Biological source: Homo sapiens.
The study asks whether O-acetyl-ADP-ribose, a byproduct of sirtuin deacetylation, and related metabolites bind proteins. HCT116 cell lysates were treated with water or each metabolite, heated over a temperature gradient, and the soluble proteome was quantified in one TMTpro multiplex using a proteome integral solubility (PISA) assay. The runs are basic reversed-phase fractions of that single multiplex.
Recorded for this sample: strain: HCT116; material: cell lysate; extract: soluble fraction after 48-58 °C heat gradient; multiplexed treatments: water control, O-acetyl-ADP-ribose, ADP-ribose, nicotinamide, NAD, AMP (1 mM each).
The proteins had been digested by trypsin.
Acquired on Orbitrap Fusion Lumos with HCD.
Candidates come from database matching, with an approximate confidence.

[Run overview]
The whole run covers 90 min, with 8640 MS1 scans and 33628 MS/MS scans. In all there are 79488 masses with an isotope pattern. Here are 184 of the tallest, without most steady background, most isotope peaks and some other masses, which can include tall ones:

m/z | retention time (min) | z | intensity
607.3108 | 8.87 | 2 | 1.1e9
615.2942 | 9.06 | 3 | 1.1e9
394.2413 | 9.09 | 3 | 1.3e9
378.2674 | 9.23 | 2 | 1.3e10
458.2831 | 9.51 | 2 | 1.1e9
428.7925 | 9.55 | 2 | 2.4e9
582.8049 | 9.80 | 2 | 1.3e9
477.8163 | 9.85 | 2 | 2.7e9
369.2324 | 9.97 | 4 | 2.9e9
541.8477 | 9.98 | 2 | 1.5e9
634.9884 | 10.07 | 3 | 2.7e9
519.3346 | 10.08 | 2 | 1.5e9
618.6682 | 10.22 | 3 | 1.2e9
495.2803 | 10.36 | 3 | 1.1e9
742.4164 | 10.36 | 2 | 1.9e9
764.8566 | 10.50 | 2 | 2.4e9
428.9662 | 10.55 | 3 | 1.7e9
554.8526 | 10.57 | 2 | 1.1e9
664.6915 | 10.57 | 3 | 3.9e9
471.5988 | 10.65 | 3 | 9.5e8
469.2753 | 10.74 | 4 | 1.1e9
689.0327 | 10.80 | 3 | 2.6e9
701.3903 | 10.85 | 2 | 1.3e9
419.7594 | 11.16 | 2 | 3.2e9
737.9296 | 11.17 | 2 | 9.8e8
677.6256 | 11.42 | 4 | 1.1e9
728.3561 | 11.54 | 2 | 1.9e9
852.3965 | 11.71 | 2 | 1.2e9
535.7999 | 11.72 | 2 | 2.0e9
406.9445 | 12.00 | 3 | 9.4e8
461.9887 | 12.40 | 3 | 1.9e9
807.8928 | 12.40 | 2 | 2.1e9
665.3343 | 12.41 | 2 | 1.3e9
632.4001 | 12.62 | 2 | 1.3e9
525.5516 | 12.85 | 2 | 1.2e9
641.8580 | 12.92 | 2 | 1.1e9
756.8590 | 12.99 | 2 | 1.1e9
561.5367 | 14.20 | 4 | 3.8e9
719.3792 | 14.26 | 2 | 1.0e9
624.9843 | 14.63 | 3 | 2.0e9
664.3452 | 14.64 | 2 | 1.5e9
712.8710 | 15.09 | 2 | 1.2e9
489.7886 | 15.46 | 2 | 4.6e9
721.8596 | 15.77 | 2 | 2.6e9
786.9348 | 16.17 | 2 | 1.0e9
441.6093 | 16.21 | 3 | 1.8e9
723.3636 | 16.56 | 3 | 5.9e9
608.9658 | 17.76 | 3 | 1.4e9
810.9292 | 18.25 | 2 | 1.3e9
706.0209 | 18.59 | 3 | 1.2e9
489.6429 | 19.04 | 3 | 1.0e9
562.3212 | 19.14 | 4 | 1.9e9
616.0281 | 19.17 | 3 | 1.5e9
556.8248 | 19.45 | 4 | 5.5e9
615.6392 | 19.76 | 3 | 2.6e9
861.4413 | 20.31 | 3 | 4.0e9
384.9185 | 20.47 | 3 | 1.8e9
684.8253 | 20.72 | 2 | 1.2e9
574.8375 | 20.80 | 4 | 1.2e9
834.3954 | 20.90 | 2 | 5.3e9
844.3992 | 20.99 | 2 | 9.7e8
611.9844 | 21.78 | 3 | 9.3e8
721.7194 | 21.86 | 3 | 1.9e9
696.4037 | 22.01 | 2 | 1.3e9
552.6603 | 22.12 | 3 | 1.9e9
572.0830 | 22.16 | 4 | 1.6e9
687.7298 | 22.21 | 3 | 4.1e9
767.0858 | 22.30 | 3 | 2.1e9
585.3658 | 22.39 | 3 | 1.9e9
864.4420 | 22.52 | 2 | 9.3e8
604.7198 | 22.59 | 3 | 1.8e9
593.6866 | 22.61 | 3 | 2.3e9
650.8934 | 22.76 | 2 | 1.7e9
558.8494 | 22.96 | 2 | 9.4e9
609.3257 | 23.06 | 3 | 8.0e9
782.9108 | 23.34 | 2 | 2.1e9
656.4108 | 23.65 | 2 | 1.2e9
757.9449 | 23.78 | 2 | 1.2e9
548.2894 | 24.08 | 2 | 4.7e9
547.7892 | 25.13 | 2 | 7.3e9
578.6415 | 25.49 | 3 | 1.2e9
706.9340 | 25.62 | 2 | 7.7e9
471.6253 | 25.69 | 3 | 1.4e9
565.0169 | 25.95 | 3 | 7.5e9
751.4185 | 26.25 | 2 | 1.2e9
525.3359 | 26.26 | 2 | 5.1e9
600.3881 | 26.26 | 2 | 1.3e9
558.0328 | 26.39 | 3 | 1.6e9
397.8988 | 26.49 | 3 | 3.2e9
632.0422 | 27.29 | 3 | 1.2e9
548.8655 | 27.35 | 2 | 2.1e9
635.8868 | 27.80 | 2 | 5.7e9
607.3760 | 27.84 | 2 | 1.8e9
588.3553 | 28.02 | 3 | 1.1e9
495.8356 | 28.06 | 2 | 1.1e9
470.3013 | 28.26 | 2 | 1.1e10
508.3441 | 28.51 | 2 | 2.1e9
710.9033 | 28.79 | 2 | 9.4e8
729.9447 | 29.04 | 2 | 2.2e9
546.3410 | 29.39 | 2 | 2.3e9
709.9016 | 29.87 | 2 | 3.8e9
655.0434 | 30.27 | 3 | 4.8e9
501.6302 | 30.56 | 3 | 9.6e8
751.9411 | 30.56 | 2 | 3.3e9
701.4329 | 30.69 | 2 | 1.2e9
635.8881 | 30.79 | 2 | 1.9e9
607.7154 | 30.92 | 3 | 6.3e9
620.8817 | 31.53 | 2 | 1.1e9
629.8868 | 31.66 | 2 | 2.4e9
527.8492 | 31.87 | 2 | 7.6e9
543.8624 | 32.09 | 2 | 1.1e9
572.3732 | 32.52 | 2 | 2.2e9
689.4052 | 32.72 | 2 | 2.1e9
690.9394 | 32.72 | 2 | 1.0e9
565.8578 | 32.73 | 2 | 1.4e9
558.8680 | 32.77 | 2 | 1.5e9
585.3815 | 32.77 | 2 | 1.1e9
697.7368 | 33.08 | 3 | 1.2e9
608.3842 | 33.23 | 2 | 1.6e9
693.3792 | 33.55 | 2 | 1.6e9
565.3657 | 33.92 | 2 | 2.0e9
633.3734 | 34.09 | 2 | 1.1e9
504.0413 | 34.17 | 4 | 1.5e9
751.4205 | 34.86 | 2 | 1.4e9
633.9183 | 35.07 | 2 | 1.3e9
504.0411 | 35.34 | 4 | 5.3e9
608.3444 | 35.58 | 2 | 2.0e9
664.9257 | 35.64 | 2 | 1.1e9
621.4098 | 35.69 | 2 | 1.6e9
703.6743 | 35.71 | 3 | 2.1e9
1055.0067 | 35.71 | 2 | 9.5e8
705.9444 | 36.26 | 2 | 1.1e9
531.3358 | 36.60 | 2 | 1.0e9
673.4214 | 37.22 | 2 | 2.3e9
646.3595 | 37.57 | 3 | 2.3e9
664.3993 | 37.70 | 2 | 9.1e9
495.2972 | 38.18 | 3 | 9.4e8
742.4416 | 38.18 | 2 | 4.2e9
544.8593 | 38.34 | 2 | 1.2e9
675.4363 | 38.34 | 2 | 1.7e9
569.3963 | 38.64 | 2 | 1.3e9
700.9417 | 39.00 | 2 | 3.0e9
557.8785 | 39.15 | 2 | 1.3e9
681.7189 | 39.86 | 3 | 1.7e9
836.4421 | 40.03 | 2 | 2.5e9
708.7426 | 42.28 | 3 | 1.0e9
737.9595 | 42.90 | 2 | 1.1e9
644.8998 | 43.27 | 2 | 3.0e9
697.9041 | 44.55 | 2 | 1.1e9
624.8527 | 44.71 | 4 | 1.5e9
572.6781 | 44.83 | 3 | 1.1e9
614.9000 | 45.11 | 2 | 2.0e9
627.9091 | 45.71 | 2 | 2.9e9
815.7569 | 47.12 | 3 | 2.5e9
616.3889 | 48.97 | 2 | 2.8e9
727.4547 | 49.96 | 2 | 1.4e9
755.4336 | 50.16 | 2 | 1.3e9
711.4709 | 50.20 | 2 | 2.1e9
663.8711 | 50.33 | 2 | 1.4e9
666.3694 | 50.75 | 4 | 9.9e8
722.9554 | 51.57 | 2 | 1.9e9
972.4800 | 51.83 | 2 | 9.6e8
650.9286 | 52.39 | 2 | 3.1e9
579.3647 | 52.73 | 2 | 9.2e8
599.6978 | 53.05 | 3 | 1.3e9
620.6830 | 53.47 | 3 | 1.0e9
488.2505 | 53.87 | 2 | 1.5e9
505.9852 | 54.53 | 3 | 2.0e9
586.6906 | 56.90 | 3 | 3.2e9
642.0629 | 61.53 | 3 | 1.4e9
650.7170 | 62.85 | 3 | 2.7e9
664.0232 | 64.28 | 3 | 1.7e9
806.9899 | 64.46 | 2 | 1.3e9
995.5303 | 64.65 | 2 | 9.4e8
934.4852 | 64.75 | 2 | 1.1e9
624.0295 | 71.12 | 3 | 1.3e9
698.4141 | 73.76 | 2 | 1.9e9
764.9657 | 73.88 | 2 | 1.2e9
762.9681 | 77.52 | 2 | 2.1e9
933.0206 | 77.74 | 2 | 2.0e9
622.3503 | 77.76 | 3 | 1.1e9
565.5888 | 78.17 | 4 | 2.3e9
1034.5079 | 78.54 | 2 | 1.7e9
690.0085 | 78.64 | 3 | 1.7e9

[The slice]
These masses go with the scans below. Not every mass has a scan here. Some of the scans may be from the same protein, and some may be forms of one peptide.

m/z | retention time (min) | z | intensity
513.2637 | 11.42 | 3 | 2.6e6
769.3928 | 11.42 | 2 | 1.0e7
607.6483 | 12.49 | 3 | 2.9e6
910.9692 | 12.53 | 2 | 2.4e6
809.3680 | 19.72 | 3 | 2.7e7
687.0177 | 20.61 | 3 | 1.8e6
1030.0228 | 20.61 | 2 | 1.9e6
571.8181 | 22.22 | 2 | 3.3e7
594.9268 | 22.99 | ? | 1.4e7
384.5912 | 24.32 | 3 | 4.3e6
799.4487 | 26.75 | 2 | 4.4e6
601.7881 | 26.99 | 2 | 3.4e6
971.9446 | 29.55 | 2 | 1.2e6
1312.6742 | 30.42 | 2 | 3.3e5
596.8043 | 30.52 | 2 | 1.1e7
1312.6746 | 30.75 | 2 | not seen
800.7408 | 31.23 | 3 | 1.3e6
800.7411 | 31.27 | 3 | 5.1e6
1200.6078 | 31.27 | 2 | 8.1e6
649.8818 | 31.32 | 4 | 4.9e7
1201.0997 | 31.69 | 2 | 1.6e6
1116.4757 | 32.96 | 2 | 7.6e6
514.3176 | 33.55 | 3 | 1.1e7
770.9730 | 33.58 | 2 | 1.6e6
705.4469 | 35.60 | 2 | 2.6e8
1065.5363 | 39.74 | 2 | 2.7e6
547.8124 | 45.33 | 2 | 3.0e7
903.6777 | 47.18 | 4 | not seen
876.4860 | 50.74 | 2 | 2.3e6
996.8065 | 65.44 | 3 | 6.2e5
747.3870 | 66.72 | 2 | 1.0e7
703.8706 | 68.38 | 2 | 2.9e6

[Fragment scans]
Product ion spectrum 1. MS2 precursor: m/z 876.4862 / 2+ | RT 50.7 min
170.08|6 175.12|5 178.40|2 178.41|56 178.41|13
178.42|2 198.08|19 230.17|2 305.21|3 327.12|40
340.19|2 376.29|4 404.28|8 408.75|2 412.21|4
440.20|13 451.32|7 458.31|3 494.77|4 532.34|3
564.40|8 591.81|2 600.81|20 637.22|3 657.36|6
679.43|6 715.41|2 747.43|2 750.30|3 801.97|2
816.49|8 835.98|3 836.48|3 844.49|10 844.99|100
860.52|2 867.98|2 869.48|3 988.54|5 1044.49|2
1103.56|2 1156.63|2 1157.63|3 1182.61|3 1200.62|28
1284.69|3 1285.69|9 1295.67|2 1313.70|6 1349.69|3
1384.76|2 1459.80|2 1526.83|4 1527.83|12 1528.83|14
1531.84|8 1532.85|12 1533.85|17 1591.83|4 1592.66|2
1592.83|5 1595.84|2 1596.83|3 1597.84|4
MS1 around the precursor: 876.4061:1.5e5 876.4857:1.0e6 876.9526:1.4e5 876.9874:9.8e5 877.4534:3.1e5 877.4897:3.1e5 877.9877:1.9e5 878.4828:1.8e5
Peak identities: 175.12 y1 | 458.31 y4 | 404.28 b1 | 532.34 b2 | 747.43 b4 | 860.52 b5 | 1156.63 y11-CH4SO | 1284.69 y12-CH4SO | 376.29 a1 | 844.49 precursor-CH4SO²⁺ | 305.21 intact tag | 1157.63 y11-CH4SO 13C
Best hit: (tmtpro)-VQSQLSM(ox)AEAVLR
Assignment confidence: 0.90
Alternative assignments: none close
From: FYVE and coiled-coil domain-containing protein 1 (FYCO1, Q9BQS8)

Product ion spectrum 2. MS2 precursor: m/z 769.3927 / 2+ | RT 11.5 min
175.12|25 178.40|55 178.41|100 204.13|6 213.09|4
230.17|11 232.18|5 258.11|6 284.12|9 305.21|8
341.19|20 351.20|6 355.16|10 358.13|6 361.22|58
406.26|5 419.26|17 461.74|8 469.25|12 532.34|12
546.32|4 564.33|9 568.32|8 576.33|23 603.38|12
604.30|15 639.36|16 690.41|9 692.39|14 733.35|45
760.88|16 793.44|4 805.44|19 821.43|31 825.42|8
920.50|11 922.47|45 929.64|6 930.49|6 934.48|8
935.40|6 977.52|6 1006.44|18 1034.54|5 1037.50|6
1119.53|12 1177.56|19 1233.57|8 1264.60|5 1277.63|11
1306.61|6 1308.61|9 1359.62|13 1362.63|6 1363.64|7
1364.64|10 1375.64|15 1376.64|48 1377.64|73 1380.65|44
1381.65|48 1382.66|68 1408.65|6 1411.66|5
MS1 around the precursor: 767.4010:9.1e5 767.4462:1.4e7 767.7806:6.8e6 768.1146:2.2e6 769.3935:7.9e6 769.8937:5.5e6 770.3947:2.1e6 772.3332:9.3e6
Peak identities: 175.12 y1 | 361.22 y3 | 604.30 y5 | 733.35 y6 | 935.40 y8 | 1006.44 y9 | 1119.53 y10 | 419.26 b1 | 532.34 b2 | 603.38 b3 | 690.41 b4 | 805.44 b5 | 934.48 b6 | 1177.56 b8 | 1264.60 b9 | 760.88 precursor-NH3²⁺ | 305.21 intact tag
Best hit: (tmtpro)-NLASDEQDSVR
Assignment confidence: 0.99
Alternative assignments: none close
From: Serine/threonine-protein phosphatase 2A 65 kDa regulatory subunit A alpha isoform (PPP2R1A, P30153)

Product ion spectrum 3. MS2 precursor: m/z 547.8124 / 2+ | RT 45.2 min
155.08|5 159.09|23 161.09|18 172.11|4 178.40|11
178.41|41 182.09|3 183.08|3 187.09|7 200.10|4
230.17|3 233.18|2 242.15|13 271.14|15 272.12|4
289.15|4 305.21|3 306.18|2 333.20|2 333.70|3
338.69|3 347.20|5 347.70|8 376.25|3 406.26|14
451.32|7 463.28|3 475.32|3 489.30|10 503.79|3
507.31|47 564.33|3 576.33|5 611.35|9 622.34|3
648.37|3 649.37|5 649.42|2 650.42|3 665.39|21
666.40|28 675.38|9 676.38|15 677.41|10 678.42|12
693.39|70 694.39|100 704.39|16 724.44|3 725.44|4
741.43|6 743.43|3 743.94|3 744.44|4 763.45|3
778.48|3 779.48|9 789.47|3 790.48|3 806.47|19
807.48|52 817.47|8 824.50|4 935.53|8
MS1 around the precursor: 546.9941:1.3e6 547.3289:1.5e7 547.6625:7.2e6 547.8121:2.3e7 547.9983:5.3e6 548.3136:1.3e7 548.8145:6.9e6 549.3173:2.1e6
Peak identities: 161.09 y2 | 289.15 y3 | 406.26 b1 | 507.31 b2 | 693.39 b3 | 806.47 b4 | 271.14 y3-H2O | 272.12 y3-NH3 | 489.30 b2-H2O | 675.38 b3-H2O | 665.39 a3 | 778.48 a4 | 159.09 immonium W | 305.21 intact tag
Best hit: (tmtpro)-TTWLQAA
Assignment confidence: 0.95
Alternative assignments: none close
From: Retinoid-inducible serine carboxypeptidase (SCPEP1, Q9HB40)

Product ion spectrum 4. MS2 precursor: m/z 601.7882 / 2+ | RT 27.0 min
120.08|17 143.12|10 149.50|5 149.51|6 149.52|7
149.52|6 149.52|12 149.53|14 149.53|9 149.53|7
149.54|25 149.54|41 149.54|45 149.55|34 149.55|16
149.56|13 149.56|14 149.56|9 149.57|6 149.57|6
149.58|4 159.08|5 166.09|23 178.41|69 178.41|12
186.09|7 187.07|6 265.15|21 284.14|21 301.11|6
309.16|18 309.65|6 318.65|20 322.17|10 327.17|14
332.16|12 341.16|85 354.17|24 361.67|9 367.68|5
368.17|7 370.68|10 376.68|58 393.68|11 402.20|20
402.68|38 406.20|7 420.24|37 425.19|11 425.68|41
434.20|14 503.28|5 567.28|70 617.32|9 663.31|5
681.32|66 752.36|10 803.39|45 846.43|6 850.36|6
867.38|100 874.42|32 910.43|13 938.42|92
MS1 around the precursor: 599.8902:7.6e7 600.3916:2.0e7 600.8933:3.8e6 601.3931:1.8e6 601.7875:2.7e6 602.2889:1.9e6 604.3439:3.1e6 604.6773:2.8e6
Peak identities: 166.09 y1 | 265.15 y2 | 420.24 b1 | 567.28 b2 | 681.32 b3 | 752.36 b4 | 867.38 b5 | 938.42 b6 | 503.28 b2-CH4SO | 617.32 b3-CH4SO | 663.31 b3-H2O | 803.39 b5-CH4SO | 850.36 b5-NH3 | 874.42 b6-CH4SO | 910.43 a6 | 301.11 internal-NAD | 120.08 immonium F
Best hit: (tmtpro)-DM(ox)NADAVF
Assignment confidence: 0.99
Alternative assignments: none close
From: Bifunctional 3'-phosphoadenosine 5'-phosphosulfate synthase 1 (PAPSS1, O43252)

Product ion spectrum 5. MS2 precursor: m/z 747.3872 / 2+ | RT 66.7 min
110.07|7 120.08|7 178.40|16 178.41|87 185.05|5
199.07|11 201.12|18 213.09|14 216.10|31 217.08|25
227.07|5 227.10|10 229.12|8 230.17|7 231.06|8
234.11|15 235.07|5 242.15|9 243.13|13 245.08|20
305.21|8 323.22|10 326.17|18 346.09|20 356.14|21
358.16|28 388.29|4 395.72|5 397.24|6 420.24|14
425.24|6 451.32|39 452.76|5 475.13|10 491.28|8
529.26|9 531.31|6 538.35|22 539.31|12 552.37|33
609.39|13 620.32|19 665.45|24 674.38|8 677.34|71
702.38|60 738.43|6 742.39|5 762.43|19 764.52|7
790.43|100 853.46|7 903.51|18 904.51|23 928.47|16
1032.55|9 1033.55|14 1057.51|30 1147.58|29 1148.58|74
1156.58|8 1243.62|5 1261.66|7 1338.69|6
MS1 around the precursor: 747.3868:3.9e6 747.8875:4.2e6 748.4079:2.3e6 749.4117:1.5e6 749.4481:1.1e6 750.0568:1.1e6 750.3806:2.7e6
Peak identities: 234.11 y2 | 420.24 b1 | 491.28 b2 | 620.32 b3 | 677.34 b4 | 790.43 b5 | 903.51 b6 | 1032.55 b7 | 1147.58 b8 | 216.10 y2-H2O | 217.08 y2-NH3 | 762.43 a5 | 358.16 internal-LED | 305.21 intact tag
Best hit: (tmtpro)-DAEGILEDLQS
Assignment confidence: 0.99
Alternative assignments: none close
From: CYFIP-related Rac1 interactor B (CYRIB, Q9NUQ9)

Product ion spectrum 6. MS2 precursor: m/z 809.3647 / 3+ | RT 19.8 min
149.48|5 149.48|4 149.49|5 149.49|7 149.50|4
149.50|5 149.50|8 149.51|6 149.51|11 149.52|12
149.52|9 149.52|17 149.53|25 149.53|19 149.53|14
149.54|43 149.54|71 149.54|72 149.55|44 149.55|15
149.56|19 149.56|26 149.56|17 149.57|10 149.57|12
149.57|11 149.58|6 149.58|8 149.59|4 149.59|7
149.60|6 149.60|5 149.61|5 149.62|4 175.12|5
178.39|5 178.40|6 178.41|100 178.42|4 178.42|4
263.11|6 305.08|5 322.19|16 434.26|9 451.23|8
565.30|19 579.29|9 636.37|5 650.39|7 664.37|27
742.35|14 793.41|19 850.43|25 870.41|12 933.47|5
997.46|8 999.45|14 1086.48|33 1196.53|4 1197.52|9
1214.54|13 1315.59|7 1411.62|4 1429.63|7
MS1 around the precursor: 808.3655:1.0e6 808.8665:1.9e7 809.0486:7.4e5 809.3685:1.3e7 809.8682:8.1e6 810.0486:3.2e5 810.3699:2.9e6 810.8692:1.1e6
Peak identities: 175.12 y1 | 322.19 y2 | 451.23 y3 | 579.29 y4 | 742.35 y5 | 870.41 y6 | 999.45 y7 | 1086.48 y8 | 1214.54 y9 | 1315.59 y10 | 1429.63 y12 | 434.26 b1 | 565.30 b2 | 664.37 b3 | 793.41 b4 | 850.43 b5 | 997.46 b6 | 1196.53 y9-H2O | 1197.52 y9-NH3 | 1411.62 y12-H2O | 933.47 b6-CH4SO | 636.37 a3
Best hit: (tmtpro)-EMVEGM(ox)GGTQSEQYQEFR
Assignment confidence: 0.90
Alternative assignments: none close
From: Phosphatidylinositol 3-kinase catalytic subunit type 3 (PIK3C3, Q8NEB9)

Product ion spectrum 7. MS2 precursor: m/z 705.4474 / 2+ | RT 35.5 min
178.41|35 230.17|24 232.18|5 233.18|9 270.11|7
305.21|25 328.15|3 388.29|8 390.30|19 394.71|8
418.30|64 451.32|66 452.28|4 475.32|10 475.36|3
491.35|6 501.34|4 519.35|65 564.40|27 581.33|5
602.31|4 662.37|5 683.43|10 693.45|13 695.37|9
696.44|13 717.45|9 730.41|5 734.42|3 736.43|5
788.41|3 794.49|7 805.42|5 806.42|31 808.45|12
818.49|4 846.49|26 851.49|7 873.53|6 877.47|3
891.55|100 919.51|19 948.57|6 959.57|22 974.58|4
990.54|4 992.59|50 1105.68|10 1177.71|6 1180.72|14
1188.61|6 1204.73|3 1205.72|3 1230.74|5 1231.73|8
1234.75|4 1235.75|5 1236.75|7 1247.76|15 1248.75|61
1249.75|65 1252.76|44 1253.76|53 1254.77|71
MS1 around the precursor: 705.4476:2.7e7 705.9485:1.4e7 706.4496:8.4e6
Peak identities: 451.32 y1 | 564.40 y2 | 693.45 y3 | 794.49 y4 | 891.55 y5 | 992.59 y6 | 418.30 b1 | 519.35 b2 | 717.45 b4 | 846.49 b5 | 959.57 b6 | 873.53 y5-H2O | 974.58 y6-H2O | 501.34 b2-H2O | 390.30 a1 | 491.35 a2 | 818.49 a5 | 696.44 precursor-H2O²⁺ | 328.15 internal-PTE | 305.21 intact tag
Best hit: (tmtpro)-LTPTELK(tmtpro)
Assignment confidence: 0.99
Alternative assignments: none close
From: Bifunctional 3'-phosphoadenosine 5'-phosphosulfate synthase 1 (PAPSS1, O43252)

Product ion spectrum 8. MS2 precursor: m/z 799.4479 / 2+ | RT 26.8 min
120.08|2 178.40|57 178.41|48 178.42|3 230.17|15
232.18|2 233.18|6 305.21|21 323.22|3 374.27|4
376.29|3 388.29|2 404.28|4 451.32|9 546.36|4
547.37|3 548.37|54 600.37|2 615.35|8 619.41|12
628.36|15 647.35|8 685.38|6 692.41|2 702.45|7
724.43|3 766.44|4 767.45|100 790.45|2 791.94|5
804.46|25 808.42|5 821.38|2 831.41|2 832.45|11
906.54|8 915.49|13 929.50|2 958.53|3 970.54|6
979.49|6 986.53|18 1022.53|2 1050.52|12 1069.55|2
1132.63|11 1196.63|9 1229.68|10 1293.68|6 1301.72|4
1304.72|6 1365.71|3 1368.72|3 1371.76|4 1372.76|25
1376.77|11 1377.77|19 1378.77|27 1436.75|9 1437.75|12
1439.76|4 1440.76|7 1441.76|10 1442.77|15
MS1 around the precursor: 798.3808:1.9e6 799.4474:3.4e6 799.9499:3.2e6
Peak identities: 451.32 y1 | 548.37 y2 | 619.41 y3 | 766.44 y4 | 970.54 y6 | 1196.63 y8 | 628.36 b3 | 685.38 b4 | 832.45 b5 | 979.49 b6 | 1050.52 b7 | 702.45 y4-CH4SO | 906.54 y6-CH4SO | 1132.63 y8-CH4SO | 915.49 b6-CH4SO | 986.53 b7-CH4SO | 374.27 a1 | 600.37 a3 | 804.46 a5 | 1022.53 a7 | 767.45 precursor-CH4SO²⁺ | 790.45 precursor-H2O²⁺ | 120.08 immonium F | 305.21 intact tag
Best hit: (tmtpro)-PPEGFM(ox)APK(tmtpro)
Assignment confidence: 0.99
Alternative assignments: none close
From: Bifunctional 3'-phosphoadenosine 5'-phosphosulfate synthase 1 (PAPSS1, O43252)

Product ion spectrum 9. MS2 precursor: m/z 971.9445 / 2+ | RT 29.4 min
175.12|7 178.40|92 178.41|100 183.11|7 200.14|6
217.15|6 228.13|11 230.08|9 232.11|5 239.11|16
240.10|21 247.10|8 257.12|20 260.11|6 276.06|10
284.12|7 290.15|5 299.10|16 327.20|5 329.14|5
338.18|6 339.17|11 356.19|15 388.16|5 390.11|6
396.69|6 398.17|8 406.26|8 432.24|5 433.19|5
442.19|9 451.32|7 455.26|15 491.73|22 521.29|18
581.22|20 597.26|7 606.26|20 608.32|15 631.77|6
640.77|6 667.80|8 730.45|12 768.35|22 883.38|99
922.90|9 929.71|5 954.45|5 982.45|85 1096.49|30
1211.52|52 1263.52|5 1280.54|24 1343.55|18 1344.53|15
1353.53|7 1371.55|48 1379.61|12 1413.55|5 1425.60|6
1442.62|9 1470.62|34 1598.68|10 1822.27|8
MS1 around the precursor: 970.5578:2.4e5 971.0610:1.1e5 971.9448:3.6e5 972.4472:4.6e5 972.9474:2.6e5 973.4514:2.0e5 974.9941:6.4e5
Peak identities: 217.15 y2 | 406.26 b1 | 521.29 b2 | 608.32 b3 | 768.35 b4 | 883.38 b5 | 982.45 b6 | 1096.49 b7 | 1211.52 b8 | 1371.55 b9 | 1470.62 b10 | 1598.68 b11 | 327.20 y3-H2O | 455.26 y4-H2O | 1353.53 b9-H2O | 954.45 a6 | 1343.55 a9 | 1442.62 a10 | 329.14 internal-DVN | 356.19 internal-VQQ | 388.16 internal-C(cam)VQ | 390.11 internal-NDC(cam)
Best hit: (tmtpro)-TDSC(cam)DVNDC(cam)VQQVV
Assignment confidence: 0.99
Alternative assignments: none close
From: Bifunctional 3'-phosphoadenosine 5'-phosphosulfate synthase 1 (PAPSS1, O43252)

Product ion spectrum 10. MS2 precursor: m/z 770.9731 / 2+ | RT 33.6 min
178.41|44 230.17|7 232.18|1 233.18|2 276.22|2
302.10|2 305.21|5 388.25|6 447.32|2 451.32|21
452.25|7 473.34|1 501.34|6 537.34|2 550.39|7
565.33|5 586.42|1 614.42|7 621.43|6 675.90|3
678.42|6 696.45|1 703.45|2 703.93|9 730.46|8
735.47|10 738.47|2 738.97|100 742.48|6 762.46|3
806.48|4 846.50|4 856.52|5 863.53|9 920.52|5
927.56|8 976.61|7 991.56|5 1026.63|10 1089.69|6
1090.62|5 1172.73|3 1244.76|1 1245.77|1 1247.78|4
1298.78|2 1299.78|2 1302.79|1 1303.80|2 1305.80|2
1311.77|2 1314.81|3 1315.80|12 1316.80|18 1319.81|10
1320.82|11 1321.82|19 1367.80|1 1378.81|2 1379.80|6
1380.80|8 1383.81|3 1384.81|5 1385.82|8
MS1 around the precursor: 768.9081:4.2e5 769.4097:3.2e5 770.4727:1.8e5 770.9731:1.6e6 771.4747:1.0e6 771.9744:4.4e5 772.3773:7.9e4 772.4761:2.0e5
Peak identities: 451.32 y1 | 550.39 y2 | 621.43 y3 | 735.47 y4 | 863.53 y5 | 976.61 y6 | 1089.69 y7 | 452.25 b1 | 565.33 b2 | 678.42 b3 | 806.48 b4 | 920.52 b5 | 991.56 b6 | 1090.62 b7 | 846.50 y5-NH3 | 501.34 b2-CH4SO | 614.42 b3-CH4SO | 742.48 b4-CH4SO | 856.52 b5-CH4SO | 927.56 b6-CH4SO | 1026.63 b7-CH4SO | 537.34 a2 | 738.97 precursor-CH4SO²⁺ | 762.46 precursor-NH3²⁺ | 305.21 intact tag
Best hit: (tmtpro)-M(ox)LLQNAVK(tmtpro)
Assignment confidence: 0.99
Alternative assignments: none close
From: Sister chromatid cohesion protein DCC1 (DSCC1, Q9BVC3)

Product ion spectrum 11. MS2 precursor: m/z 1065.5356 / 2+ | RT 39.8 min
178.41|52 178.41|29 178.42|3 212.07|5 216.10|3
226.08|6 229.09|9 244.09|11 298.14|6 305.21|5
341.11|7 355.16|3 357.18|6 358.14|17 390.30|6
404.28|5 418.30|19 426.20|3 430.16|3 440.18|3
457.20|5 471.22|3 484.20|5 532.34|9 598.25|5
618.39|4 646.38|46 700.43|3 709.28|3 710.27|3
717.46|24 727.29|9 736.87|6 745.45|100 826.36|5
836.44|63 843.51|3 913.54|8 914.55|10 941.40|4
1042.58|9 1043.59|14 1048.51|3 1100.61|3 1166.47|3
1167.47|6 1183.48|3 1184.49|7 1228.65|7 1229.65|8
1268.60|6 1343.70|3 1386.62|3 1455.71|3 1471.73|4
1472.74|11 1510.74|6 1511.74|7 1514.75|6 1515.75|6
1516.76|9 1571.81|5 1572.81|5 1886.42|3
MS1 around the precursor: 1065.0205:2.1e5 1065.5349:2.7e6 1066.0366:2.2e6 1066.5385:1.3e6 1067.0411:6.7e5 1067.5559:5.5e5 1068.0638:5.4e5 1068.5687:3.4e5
Peak identities: 418.30 b1 | 532.34 b2 | 646.38 b3 | 745.45 b4 | 913.54 b6 | 1042.58 b7 | 1228.65 b9 | 1471.73 b11 | 390.30 a1 | 618.39 a3 | 717.46 a4 | 298.14 internal-PAE | 355.16 internal-PAEG | 357.18 internal-NEL | 358.14 internal-NNE | 430.16 internal-EGEN | 457.20 internal-NEVN | 471.22 internal-NNEL | 484.20 internal-PAEGE | 598.25 internal-PAEGEN | 305.21 intact tag | 1229.65 b9 13C
Best hit: (tmtpro)-INNVPAEGENEVNNELA
Assignment confidence: 0.99
Alternative assignments: none close
From: CYFIP-related Rac1 interactor B (CYRIB, Q9NUQ9)

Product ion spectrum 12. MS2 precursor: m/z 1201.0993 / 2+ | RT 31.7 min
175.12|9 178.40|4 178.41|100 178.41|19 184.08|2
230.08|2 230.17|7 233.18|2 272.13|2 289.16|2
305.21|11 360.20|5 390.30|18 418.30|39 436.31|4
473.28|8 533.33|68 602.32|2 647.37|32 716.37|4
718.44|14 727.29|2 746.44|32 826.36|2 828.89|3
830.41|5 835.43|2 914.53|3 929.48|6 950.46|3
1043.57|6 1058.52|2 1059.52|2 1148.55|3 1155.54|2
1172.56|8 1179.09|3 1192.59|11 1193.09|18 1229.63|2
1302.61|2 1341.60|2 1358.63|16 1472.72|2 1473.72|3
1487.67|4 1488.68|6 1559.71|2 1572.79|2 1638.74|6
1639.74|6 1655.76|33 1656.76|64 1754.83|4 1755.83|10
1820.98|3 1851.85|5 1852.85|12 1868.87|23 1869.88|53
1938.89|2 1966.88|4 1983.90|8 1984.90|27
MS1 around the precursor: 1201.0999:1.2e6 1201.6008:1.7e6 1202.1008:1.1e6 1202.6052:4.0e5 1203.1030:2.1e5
Peak identities: 175.12 y1 | 289.16 y2 | 360.20 y3 | 473.28 y4 | 602.32 y5 | 716.37 y6 | 830.41 y7 | 929.48 y8 | 1058.52 y9 | 1172.56 y10 | 1358.63 y12 | 1487.67 y13 | 1655.76 y15 | 1754.83 y16 | 1868.87 y17 | 1983.90 y18 | 418.30 b1 | 533.33 b2 | 647.37 b3 | 746.44 b4 | 914.53 b6 | 1043.57 b7 | 1229.63 b9 | 1472.72 b11 | 272.13 y2-NH3 | 1155.54 y10-NH3 | 1341.60 y12-NH3 | 1638.74 y15-NH3 | 1851.85 y17-NH3 | 1966.88 y18-NH3 | 390.30 a1 | 718.44 a4 | 1192.59 precursor-NH3²⁺ | 230.08 internal-N(deam)N | 305.21 intact tag | 1193.09 precursor-NH3²⁺ 13C | 1473.72 b11 13C | 1488.68 y13 13C | 1639.74 y15-NH3 13C | 1656.76 y15 13C
Best hit: (tmtpro)-IN(deam)NVPAEGENEVNNELANR
Assignment confidence: 0.99
Alternative assignments: none close
From: CYFIP-related Rac1 interactor B (CYRIB, Q9NUQ9)

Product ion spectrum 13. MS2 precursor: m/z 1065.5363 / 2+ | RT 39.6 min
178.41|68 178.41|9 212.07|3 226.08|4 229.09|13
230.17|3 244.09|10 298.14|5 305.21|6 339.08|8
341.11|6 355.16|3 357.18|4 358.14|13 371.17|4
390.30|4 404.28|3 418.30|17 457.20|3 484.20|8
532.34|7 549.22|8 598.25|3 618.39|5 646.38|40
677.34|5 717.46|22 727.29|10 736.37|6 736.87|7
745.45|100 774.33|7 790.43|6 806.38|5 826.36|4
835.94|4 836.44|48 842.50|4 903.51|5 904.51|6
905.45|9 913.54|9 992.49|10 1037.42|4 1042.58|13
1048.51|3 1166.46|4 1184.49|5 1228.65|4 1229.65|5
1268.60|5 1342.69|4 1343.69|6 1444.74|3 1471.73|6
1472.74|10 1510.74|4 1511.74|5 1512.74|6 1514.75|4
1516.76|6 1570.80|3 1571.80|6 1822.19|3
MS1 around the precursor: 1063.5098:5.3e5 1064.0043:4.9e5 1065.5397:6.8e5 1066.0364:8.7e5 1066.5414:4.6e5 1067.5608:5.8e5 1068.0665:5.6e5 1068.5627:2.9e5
Same precursor as scan 11 and at about the same time. The peaks in common include scan 11's b1, b2, b3, b4, b6, b7, b9 and b11.
Peak identities: 418.30 b1 | 532.34 b2 | 646.38 b3 | 745.45 b4 | 842.50 b5 | 913.54 b6 | 1042.58 b7 | 1228.65 b9 | 1342.69 b10 | 1471.73 b11 | 1570.80 b12 | 390.30 a1 | 618.39 a3 | 717.46 a4 | 298.14 internal-PAE | 355.16 internal-PAEG | 357.18 internal-NEL | 358.14 internal-NNE | 457.20 internal-NEVN | 484.20 internal-PAEGE | 598.25 internal-PAEGEN | 305.21 intact tag | 1229.65 b9 13C | 1343.69 b10 13C | 1472.74 b11 13C | 1571.80 b12 13C
Best hit: (tmtpro)-INNVPAEGENEVNNELA
Assignment confidence: 0.99
Alternative assignments: none close
From: CYFIP-related Rac1 interactor B (CYRIB, Q9NUQ9)

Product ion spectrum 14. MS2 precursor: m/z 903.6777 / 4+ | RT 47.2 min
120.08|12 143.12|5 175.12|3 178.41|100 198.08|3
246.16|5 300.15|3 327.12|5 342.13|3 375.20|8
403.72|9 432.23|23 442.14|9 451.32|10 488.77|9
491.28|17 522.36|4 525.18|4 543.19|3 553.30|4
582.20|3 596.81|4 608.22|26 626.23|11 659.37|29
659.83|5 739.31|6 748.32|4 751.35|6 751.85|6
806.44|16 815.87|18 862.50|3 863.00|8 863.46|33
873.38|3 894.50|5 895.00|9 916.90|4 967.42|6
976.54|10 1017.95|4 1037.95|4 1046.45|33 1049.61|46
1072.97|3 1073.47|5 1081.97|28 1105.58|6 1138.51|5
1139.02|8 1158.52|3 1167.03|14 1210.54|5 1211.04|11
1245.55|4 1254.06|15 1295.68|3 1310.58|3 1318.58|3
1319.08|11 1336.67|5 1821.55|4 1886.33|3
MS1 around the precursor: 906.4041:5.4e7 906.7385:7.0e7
Peak identities: 175.12 y1 | 246.16 y2 | 375.20 y3 | 748.32 y7 | 751.35 y13²⁺ | 815.87 y14²⁺ | 873.38 y15²⁺ | 916.90 y16²⁺ | 967.42 y17²⁺ | 1017.95 y18²⁺ | 1046.45 y19²⁺ | 1081.97 y20²⁺ | 1138.51 y21²⁺ | 1167.03 y22²⁺ | 1210.54 y23²⁺ | 1254.06 y24²⁺ | 1318.58 y25²⁺ | 491.28 b2 | 659.37 b4 | 806.44 b5 | 863.46 b6 | 976.54 b7 | 1105.58 b8 | 1336.67 b11 | 1037.95 y19-NH3²⁺ | 1072.97 y20-H2O²⁺ | 1073.47 y20-NH3²⁺ | 1158.52 y22-NH3²⁺ | 1245.55 y24-NH3²⁺ | 300.15 internal-GLE | 342.13 internal-DEP | 120.08 immonium F | 751.85 y13²⁺ 13C | 1139.02 y21²⁺ 13C | 1211.04 y23²⁺ 13C
Best hit: (tmtpro)-ADPAFGLESSGIAGTTSDEPERIEESGNDEAR
Assignment confidence: 0.99
Alternative assignments: none close
From: SWI/SNF complex subunit SMARCC2 (SMARCC2, Q8TAQ2)

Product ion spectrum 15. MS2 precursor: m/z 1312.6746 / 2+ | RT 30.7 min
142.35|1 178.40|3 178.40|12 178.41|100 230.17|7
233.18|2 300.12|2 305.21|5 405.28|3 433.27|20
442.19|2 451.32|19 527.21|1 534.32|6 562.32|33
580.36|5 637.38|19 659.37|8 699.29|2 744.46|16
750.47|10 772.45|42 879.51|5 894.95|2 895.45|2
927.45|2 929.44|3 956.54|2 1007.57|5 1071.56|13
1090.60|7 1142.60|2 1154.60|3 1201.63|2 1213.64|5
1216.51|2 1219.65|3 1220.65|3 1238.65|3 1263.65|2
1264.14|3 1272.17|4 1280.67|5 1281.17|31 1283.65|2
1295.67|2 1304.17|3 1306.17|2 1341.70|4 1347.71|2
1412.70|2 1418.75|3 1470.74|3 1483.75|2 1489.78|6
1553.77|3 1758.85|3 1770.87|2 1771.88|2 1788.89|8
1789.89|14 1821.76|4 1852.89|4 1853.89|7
Peak identities: 451.32 y1 | 580.36 y2 | 637.38 y3 | 750.47 y4 | 879.51 y5 | 1007.57 y6 | 1154.60 y7 | 1283.65 y8 | 1553.77 y11 | 1852.89 y14 | 433.27 b1 | 562.32 b2 | 659.37 b3 | 772.45 b4 | 956.54 b6 | 1071.56 b7 | 1142.60 b8 | 1213.64 b9 | 1341.70 b10 | 1470.74 b11 | 1090.60 y7-CH4SO | 1219.65 y8-CH4SO | 1347.71 y9-CH4SO | 1418.75 y10-CH4SO | 1489.78 y11-CH4SO | 1788.89 y14-CH4SO | 405.28 a1 | 534.32 a2 | 744.46 a4 | 1280.67 precursor-CH4SO²⁺ | 1304.17 precursor-NH3²⁺ | 300.12 internal-PSD | 442.19 internal-PSDAA | 305.21 intact tag | 1220.65 y8-CH4SO 13C | 1789.89 y14-CH4SO 13C | 1853.89 y14 13C
Best hit: (tmtpro)-QEPIPSDAAQEM(ox)QELGEK(tmtpro)
Assignment confidence: 0.99
Alternative assignments: none close
From: FYVE and coiled-coil domain-containing protein 1 (FYCO1, Q9BQS8)

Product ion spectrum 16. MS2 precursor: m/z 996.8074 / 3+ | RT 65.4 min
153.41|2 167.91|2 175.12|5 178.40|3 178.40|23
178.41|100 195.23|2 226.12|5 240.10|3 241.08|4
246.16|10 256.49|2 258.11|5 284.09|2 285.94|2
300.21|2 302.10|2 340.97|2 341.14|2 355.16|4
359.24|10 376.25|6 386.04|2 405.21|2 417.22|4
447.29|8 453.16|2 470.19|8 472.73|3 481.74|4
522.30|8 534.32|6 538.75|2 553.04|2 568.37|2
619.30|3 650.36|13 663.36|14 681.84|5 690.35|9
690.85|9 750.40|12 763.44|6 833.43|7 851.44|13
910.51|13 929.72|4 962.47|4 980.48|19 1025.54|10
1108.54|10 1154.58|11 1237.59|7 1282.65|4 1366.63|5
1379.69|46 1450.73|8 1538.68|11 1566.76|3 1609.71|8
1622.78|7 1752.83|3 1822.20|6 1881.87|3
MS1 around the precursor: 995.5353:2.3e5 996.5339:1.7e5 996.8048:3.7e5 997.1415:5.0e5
Peak identities: 175.12 y1 | 246.16 y2 | 359.24 y3 | 522.30 y4 | 650.36 y5 | 763.44 y6 | 910.51 y7 | 1025.54 y8 | 1154.58 y9 | 1282.65 y10 | 1379.69 y11 | 690.35 y11²⁺ | 1450.73 y12 | 1622.78 y14 | 376.25 b1 | 447.29 b2 | 534.32 b3 | 663.36 b4 | 750.40 b5 | 851.44 b6 | 980.48 b7 | 1108.54 b8 | 1237.59 b9 | 1366.63 b10 | 1538.68 b12 | 1609.71 b13 | 681.84 y11-NH3²⁺ | 833.43 b6-H2O | 962.47 b7-H2O | 226.12 internal-PQ | 240.10 internal-EQ-H2O | 258.11 internal-EQ | 284.09 internal-EGD-H2O | 302.10 internal-EGD | 341.14 internal-GDAP | 355.16 internal-PQE | 405.21 internal-IQY | 470.19 internal-PQED | 690.85 y11²⁺ 13C
Best hit: (tmtpro)-AASESTEQEEGDAPQEDFIQYIAR
Assignment confidence: 0.99
Alternative assignments: none close
From: Voltage-dependent calcium channel beta subunit-associated regulatory protein (CBARP, Q8N350)

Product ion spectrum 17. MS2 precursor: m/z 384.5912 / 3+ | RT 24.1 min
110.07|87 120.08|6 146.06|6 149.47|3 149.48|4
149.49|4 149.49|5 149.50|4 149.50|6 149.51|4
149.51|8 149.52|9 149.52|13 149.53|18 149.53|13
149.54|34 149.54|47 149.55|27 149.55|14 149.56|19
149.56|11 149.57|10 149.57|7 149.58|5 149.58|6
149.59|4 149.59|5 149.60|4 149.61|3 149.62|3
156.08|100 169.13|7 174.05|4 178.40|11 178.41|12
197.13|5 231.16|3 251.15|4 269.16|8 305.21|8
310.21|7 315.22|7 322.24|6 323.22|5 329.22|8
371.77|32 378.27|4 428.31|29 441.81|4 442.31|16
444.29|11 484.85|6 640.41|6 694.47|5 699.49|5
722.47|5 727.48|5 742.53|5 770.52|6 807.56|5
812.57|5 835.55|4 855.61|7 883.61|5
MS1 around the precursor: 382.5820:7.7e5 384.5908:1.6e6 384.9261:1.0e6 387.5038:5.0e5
Peak identities: 156.08 y1 | 269.16 y2 | 231.16 b1²⁺ | 329.22 b3²⁺ | 770.52 b4 | 883.61 b5 | 442.31 b5²⁺ | 251.15 y2-H2O | 640.41 b3-NH3 | 742.53 a4 | 855.61 a5 | 310.21 internal-PVL | 110.07 immonium H | 305.21 intact tag
Best hit: (tmtpro)-RPVLLLH
Assignment confidence: 0.95
Alternative assignments: none close
From: Bifunctional 3'-phosphoadenosine 5'-phosphosulfate synthase 1 (PAPSS1, O43252) (or a close relative)

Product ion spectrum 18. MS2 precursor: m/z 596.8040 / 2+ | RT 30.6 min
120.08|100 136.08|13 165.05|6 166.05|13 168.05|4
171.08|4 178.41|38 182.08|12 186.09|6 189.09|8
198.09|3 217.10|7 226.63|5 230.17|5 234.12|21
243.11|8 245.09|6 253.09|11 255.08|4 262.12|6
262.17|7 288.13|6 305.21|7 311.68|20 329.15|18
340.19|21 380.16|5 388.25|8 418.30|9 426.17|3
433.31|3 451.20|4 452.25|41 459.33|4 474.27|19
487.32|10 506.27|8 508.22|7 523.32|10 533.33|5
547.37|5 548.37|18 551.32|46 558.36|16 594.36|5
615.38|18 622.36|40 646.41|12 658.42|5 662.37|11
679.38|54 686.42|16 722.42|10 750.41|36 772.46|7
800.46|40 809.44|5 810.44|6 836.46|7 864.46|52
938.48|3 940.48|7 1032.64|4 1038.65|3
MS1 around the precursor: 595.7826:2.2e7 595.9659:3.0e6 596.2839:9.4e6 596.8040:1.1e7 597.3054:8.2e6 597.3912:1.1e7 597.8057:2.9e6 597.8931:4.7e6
Peak identities: 182.08 y1 | 329.15 y2 | 452.25 b1 | 551.32 b2 | 622.36 b3 | 679.38 b4 | 750.41 b5 | 864.46 b6 | 426.17 y3-NH3 | 487.32 b2-CH4SO | 558.36 b3-CH4SO | 615.38 b4-CH4SO | 686.42 b5-CH4SO | 800.46 b6-CH4SO | 523.32 a2 | 594.36 a3 | 722.42 a5 | 836.46 a6 | 186.09 internal-AN | 234.12 internal-NF-CO | 243.11 internal-GAN | 262.12 internal-NF | 120.08 immonium F | 136.08 immonium Y | 305.21 intact tag
Best hit: (tmtpro)-M(ox)VAGANFY
Assignment confidence: 0.99
Alternative assignments: none close
From: Bifunctional 3'-phosphoadenosine 5'-phosphosulfate synthase 1 (PAPSS1, O43252)

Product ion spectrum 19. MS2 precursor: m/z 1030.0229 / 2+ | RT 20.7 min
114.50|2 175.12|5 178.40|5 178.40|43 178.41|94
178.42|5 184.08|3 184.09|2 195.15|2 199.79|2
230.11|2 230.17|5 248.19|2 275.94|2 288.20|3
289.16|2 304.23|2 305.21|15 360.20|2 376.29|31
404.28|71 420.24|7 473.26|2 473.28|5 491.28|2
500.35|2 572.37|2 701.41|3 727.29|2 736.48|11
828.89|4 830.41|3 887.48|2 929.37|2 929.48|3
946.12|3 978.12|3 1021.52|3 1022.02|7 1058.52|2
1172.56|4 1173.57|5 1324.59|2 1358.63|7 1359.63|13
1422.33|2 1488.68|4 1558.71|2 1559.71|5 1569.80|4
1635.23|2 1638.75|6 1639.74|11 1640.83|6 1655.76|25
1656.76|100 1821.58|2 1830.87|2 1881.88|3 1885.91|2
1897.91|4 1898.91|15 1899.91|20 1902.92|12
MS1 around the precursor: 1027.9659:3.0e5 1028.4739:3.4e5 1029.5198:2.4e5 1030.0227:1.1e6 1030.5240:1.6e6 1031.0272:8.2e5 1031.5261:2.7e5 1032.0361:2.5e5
Compared with scan 12, the neutral mass is about 342.15 Da lighter. Shared peaks include that scan's y3, y4, y7, y8, y9, y10, y12 and y15. Moved by the same mass: scan 12's b4 to 404.28 (b1 here), b6 to 572.37 (b3 here), b7 to 701.41 (b4 here), b9 to 887.48 (b6 here).
Peak identities: 175.12 y1 | 289.16 y2 | 360.20 y3 | 473.28 y4 | 830.41 y7 | 929.48 y8 | 1058.52 y9 | 1172.56 y10 | 1358.63 y12 | 1558.71 y14 | 1655.76 y15 | 404.28 b1 | 572.37 b3 | 701.41 b4 | 887.48 b6 | 376.29 a1 | 305.21 intact tag | 1173.57 y10 13C
Best hit: (tmtpro)-VPAEGENEVNNELANR
Assignment confidence: 0.99
Alternative assignments: none close
From: CYFIP-related Rac1 interactor B (CYRIB, Q9NUQ9)

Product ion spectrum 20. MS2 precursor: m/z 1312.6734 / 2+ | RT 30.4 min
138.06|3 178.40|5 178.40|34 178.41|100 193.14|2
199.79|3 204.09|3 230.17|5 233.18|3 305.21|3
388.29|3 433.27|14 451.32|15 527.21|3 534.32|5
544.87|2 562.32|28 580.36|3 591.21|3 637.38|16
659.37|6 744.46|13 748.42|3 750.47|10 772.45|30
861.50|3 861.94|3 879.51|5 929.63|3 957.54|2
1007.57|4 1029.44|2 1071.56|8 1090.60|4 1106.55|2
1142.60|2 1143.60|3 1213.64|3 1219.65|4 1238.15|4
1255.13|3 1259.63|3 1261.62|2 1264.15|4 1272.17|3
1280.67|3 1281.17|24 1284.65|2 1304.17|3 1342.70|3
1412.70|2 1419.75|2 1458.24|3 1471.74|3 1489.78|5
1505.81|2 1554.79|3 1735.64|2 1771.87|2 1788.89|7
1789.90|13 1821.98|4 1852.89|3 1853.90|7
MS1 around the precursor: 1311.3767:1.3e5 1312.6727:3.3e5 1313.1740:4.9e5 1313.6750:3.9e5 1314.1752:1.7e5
Same precursor as scan 15 and at about the same time. The peaks in common include that scan's b9, y1, y2, y3, y4, y5, y6 and y14.
Peak identities: 451.32 y1 | 580.36 y2 | 637.38 y3 | 750.47 y4 | 879.51 y5 | 1007.57 y6 | 1852.89 y14 | 433.27 b1 | 562.32 b2 | 659.37 b3 | 772.45 b4 | 1071.56 b7 | 1142.60 b8 | 1213.64 b9 | 861.50 y5-H2O | 1090.60 y7-CH4SO | 1219.65 y8-CH4SO | 1489.78 y11-CH4SO | 1788.89 y14-CH4SO | 534.32 a2 | 744.46 a4 | 1280.67 precursor-CH4SO²⁺ | 1304.17 precursor-NH3²⁺ | 305.21 intact tag | 1143.60 b8 13C | 1789.90 y14-CH4SO 13C
Best hit: (tmtpro)-QEPIPSDAAQEM(ox)QELGEK(tmtpro)
Assignment confidence: 0.99
Alternative assignments: none close
From: FYVE and coiled-coil domain-containing protein 1 (FYCO1, Q9BQS8)

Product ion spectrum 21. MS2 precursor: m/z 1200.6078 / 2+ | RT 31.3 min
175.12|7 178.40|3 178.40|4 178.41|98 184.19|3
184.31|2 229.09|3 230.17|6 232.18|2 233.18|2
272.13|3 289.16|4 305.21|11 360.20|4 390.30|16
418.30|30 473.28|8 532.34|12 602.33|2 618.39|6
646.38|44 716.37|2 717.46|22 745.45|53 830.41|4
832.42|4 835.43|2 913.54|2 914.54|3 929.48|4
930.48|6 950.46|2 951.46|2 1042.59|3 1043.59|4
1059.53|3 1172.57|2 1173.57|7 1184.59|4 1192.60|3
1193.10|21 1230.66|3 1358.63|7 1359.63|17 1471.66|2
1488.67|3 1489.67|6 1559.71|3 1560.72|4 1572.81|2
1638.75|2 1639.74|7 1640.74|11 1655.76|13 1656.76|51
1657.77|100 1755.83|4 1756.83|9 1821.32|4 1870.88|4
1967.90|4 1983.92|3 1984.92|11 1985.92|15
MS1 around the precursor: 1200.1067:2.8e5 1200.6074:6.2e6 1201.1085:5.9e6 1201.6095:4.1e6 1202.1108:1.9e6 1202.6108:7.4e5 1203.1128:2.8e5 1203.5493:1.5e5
Compared with scan 12, the neutral mass is about 0.98 Da lighter. Recurring here: scan 12's y4, y5, y6, y7, y8, y10, y12 and y15. Moved by the same mass: that scan's b2 to 532.34, b3 to 646.38, b4 to 745.45, b6 to 913.54, b7 to 1042.59.
Peak identities: 175.12 y1 | 289.16 y2 | 360.20 y3 | 473.28 y4 | 602.33 y5 | 716.37 y6 | 830.41 y7 | 929.48 y8 | 1172.57 y10 | 1358.63 y12 | 1655.76 y15 | 418.30 b1 | 532.34 b2 | 646.38 b3 | 745.45 b4 | 913.54 b6 | 1042.59 b7 | 272.13 y2-NH3 | 1638.75 y15-NH3 | 390.30 a1 | 618.39 a3 | 717.46 a4 | 305.21 intact tag | 914.54 b6 13C
Best hit: (tmtpro)-INNVPAEGENEVNNELANR
Assignment confidence: 0.99
Alternative assignments: none close
From: CYFIP-related Rac1 interactor B (CYRIB, Q9NUQ9)

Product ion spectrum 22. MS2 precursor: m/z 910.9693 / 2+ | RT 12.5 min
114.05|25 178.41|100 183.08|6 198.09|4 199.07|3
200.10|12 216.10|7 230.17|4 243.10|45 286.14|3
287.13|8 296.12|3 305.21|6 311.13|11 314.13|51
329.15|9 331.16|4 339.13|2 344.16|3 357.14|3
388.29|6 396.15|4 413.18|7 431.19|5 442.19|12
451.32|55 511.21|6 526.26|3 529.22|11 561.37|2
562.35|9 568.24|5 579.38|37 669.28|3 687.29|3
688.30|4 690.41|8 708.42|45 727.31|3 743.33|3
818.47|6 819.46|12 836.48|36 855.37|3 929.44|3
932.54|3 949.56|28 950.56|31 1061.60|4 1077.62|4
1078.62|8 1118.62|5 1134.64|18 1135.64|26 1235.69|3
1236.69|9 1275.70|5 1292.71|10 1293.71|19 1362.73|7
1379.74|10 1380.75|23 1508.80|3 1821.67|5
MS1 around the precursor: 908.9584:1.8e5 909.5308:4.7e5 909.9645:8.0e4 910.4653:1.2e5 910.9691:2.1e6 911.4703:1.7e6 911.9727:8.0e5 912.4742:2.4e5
Peak identities: 451.32 y1 | 579.38 y2 | 708.42 y3 | 836.48 y4 | 949.56 y5 | 1077.62 y6 | 1134.64 y7 | 1235.69 y8 | 1292.71 y9 | 1379.74 y10 | 114.05 b1 | 243.10 b2 | 314.13 b3 | 442.19 b4 | 529.22 b5 | 687.29 b7 | 561.37 y2-H2O | 562.35 y2-NH3 | 690.41 y3-H2O | 818.47 y4-H2O | 819.46 y4-NH3 | 932.54 y5-NH3 | 296.12 b3-H2O | 511.21 b5-H2O | 568.24 b6-H2O | 669.28 b7-H2O | 286.14 a3 | 198.09 internal-QS-H2O | 200.10 internal-AQ | 216.10 internal-QS | 287.13 internal-AQS | 311.13 internal-EAQ-H2O | 329.15 internal-EAQ | 344.16 internal-AQSG | 305.21 intact tag | 950.56 y5 13C
Best hit: (ac)-AEAQSGTGQLQEQK(tmtpro)
Assignment confidence: 0.99
Alternative assignments: none close
From: AP-4 complex accessory subunit RUSC1 (RUSC1, Q9BVN2)

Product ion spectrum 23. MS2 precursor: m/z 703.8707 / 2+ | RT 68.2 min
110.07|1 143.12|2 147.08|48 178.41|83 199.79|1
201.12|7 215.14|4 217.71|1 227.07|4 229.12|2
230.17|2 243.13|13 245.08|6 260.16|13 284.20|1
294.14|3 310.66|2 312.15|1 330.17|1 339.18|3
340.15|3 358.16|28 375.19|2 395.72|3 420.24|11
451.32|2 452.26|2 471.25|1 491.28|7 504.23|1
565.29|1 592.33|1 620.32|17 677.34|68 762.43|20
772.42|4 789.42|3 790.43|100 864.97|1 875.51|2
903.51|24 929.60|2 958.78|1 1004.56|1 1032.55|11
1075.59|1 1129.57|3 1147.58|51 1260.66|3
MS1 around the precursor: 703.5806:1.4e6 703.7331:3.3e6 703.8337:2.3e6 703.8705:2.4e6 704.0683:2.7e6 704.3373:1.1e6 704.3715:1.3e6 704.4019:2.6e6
Relative to scan 5, the neutral mass is about 87.03 Da lighter. The peaks in common include that scan's b1, b2, b3, b4, b5, b6, b7 and b8. Shifted by that mass: scan 5's y2 to 147.08 (y1 here).
Peak identities: 147.08 y1 | 260.16 y2 | 375.19 y3 | 504.23 y4 | 420.24 b1 | 491.28 b2 | 620.32 b3 | 677.34 b4 | 790.43 b5 | 903.51 b6 | 1032.55 b7 | 1147.58 b8 | 1260.66 b9 | 243.13 y2-NH3 | 358.16 y3-NH3 | 772.42 b5-H2O | 1129.57 b8-H2O | 592.33 a3 | 762.43 a5 | 875.51 a6 | 1004.56 a7 | 201.12 internal-DL-CO | 227.07 internal-ED-H2O | 229.12 internal-DL | 245.08 internal-ED | 284.20 internal-GIL | 471.25 internal-ILED
Best hit: (tmtpro)-DAEGILEDLQ
Assignment confidence: 0.99
Alternative assignments: none close
From: CYFIP-related Rac1 interactor B (CYRIB, Q9NUQ9)

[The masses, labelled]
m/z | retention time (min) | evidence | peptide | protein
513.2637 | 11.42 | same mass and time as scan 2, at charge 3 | (tmtpro)-NLASDEQDSVR | PPP2R1A
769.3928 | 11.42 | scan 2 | (tmtpro)-NLASDEQDSVR | PPP2R1A
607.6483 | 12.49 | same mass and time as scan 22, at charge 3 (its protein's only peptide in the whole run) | (ac)-AEAQSGTGQLQEQK(tmtpro) | RUSC1 (rests on one peptide)
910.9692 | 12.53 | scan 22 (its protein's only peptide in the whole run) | (ac)-AEAQSGTGQLQEQK(tmtpro) | RUSC1 (rests on one peptide)
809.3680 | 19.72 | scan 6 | (tmtpro)-EMVEGM(ox)GGTQSEQYQEFR | PIK3C3
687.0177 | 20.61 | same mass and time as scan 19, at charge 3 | (tmtpro)-VPAEGENEVNNELANR | CYRIB
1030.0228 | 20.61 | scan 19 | (tmtpro)-VPAEGENEVNNELANR | CYRIB
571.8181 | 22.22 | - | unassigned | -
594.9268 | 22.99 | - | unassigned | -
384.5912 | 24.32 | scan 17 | (tmtpro)-RPVLLLH | PAPSS1 (or a close relative)
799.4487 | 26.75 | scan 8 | (tmtpro)-PPEGFM(ox)APK(tmtpro) | PAPSS1
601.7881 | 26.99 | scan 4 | (tmtpro)-DM(ox)NADAVF | PAPSS1
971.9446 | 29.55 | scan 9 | (tmtpro)-TDSC(cam)DVNDC(cam)VQQVV | PAPSS1
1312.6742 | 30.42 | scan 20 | (tmtpro)-QEPIPSDAAQEM(ox)QELGEK(tmtpro) | FYCO1
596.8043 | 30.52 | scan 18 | (tmtpro)-M(ox)VAGANFY | PAPSS1
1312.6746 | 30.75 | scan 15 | (tmtpro)-QEPIPSDAAQEM(ox)QELGEK(tmtpro) | FYCO1
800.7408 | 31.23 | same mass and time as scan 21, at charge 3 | (tmtpro)-INNVPAEGENEVNNELANR | CYRIB
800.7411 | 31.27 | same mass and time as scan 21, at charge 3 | (tmtpro)-INNVPAEGENEVNNELANR | CYRIB
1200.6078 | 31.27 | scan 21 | (tmtpro)-INNVPAEGENEVNNELANR | CYRIB
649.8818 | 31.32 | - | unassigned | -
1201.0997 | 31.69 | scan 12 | (tmtpro)-IN(deam)NVPAEGENEVNNELANR | CYRIB
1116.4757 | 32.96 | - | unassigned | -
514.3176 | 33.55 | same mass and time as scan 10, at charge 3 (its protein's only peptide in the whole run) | (tmtpro)-M(ox)LLQNAVK(tmtpro) | DSCC1 (rests on one peptide)
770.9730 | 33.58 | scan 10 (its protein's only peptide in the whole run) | (tmtpro)-M(ox)LLQNAVK(tmtpro) | DSCC1 (rests on one peptide)
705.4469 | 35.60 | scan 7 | (tmtpro)-LTPTELK(tmtpro) | PAPSS1
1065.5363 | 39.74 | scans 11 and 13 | (tmtpro)-INNVPAEGENEVNNELA | CYRIB
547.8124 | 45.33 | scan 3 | (tmtpro)-TTWLQAA | SCPEP1
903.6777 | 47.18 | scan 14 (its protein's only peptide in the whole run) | (tmtpro)-ADPAFGLESSGIAGTTSDEPERIEESGNDEAR | SMARCC2 (rests on one peptide)
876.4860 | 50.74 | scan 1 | (tmtpro)-VQSQLSM(ox)AEAVLR | FYCO1
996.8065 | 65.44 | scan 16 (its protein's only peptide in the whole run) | (tmtpro)-AASESTEQEEGDAPQEDFIQYIAR | CBARP (rests on one peptide)
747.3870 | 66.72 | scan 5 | (tmtpro)-DAEGILEDLQS | CYRIB
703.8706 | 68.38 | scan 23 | (tmtpro)-DAEGILEDLQ | CYRIB

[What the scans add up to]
- Scans 1, 15 and 20: 2 peptides of FYVE and coiled-coil domain-containing protein 1 (FYCO1, Q9BQS8). These scans cover residues 389-406 and 809-821 of its 1478 residues.
- Scans 4, 7, 8, 9, 17 and 18: 6 peptides of Bifunctional 3'-phosphoadenosine 5'-phosphosulfate synthase 1 (PAPSS1, O43252). These scans cover residues 204-217, 398-404, 409-416, 446-452, 511-518 and 601-609 of its 624 residues. 1 of the peptides could also come from a close relative.
- Scans 5, 11, 12, 13, 19, 21 and 23: 5 peptides of CYFIP-related Rac1 interactor B (CYRIB, Q9NUQ9). These scans cover residues 45-55 and 168-186 of its 324 residues.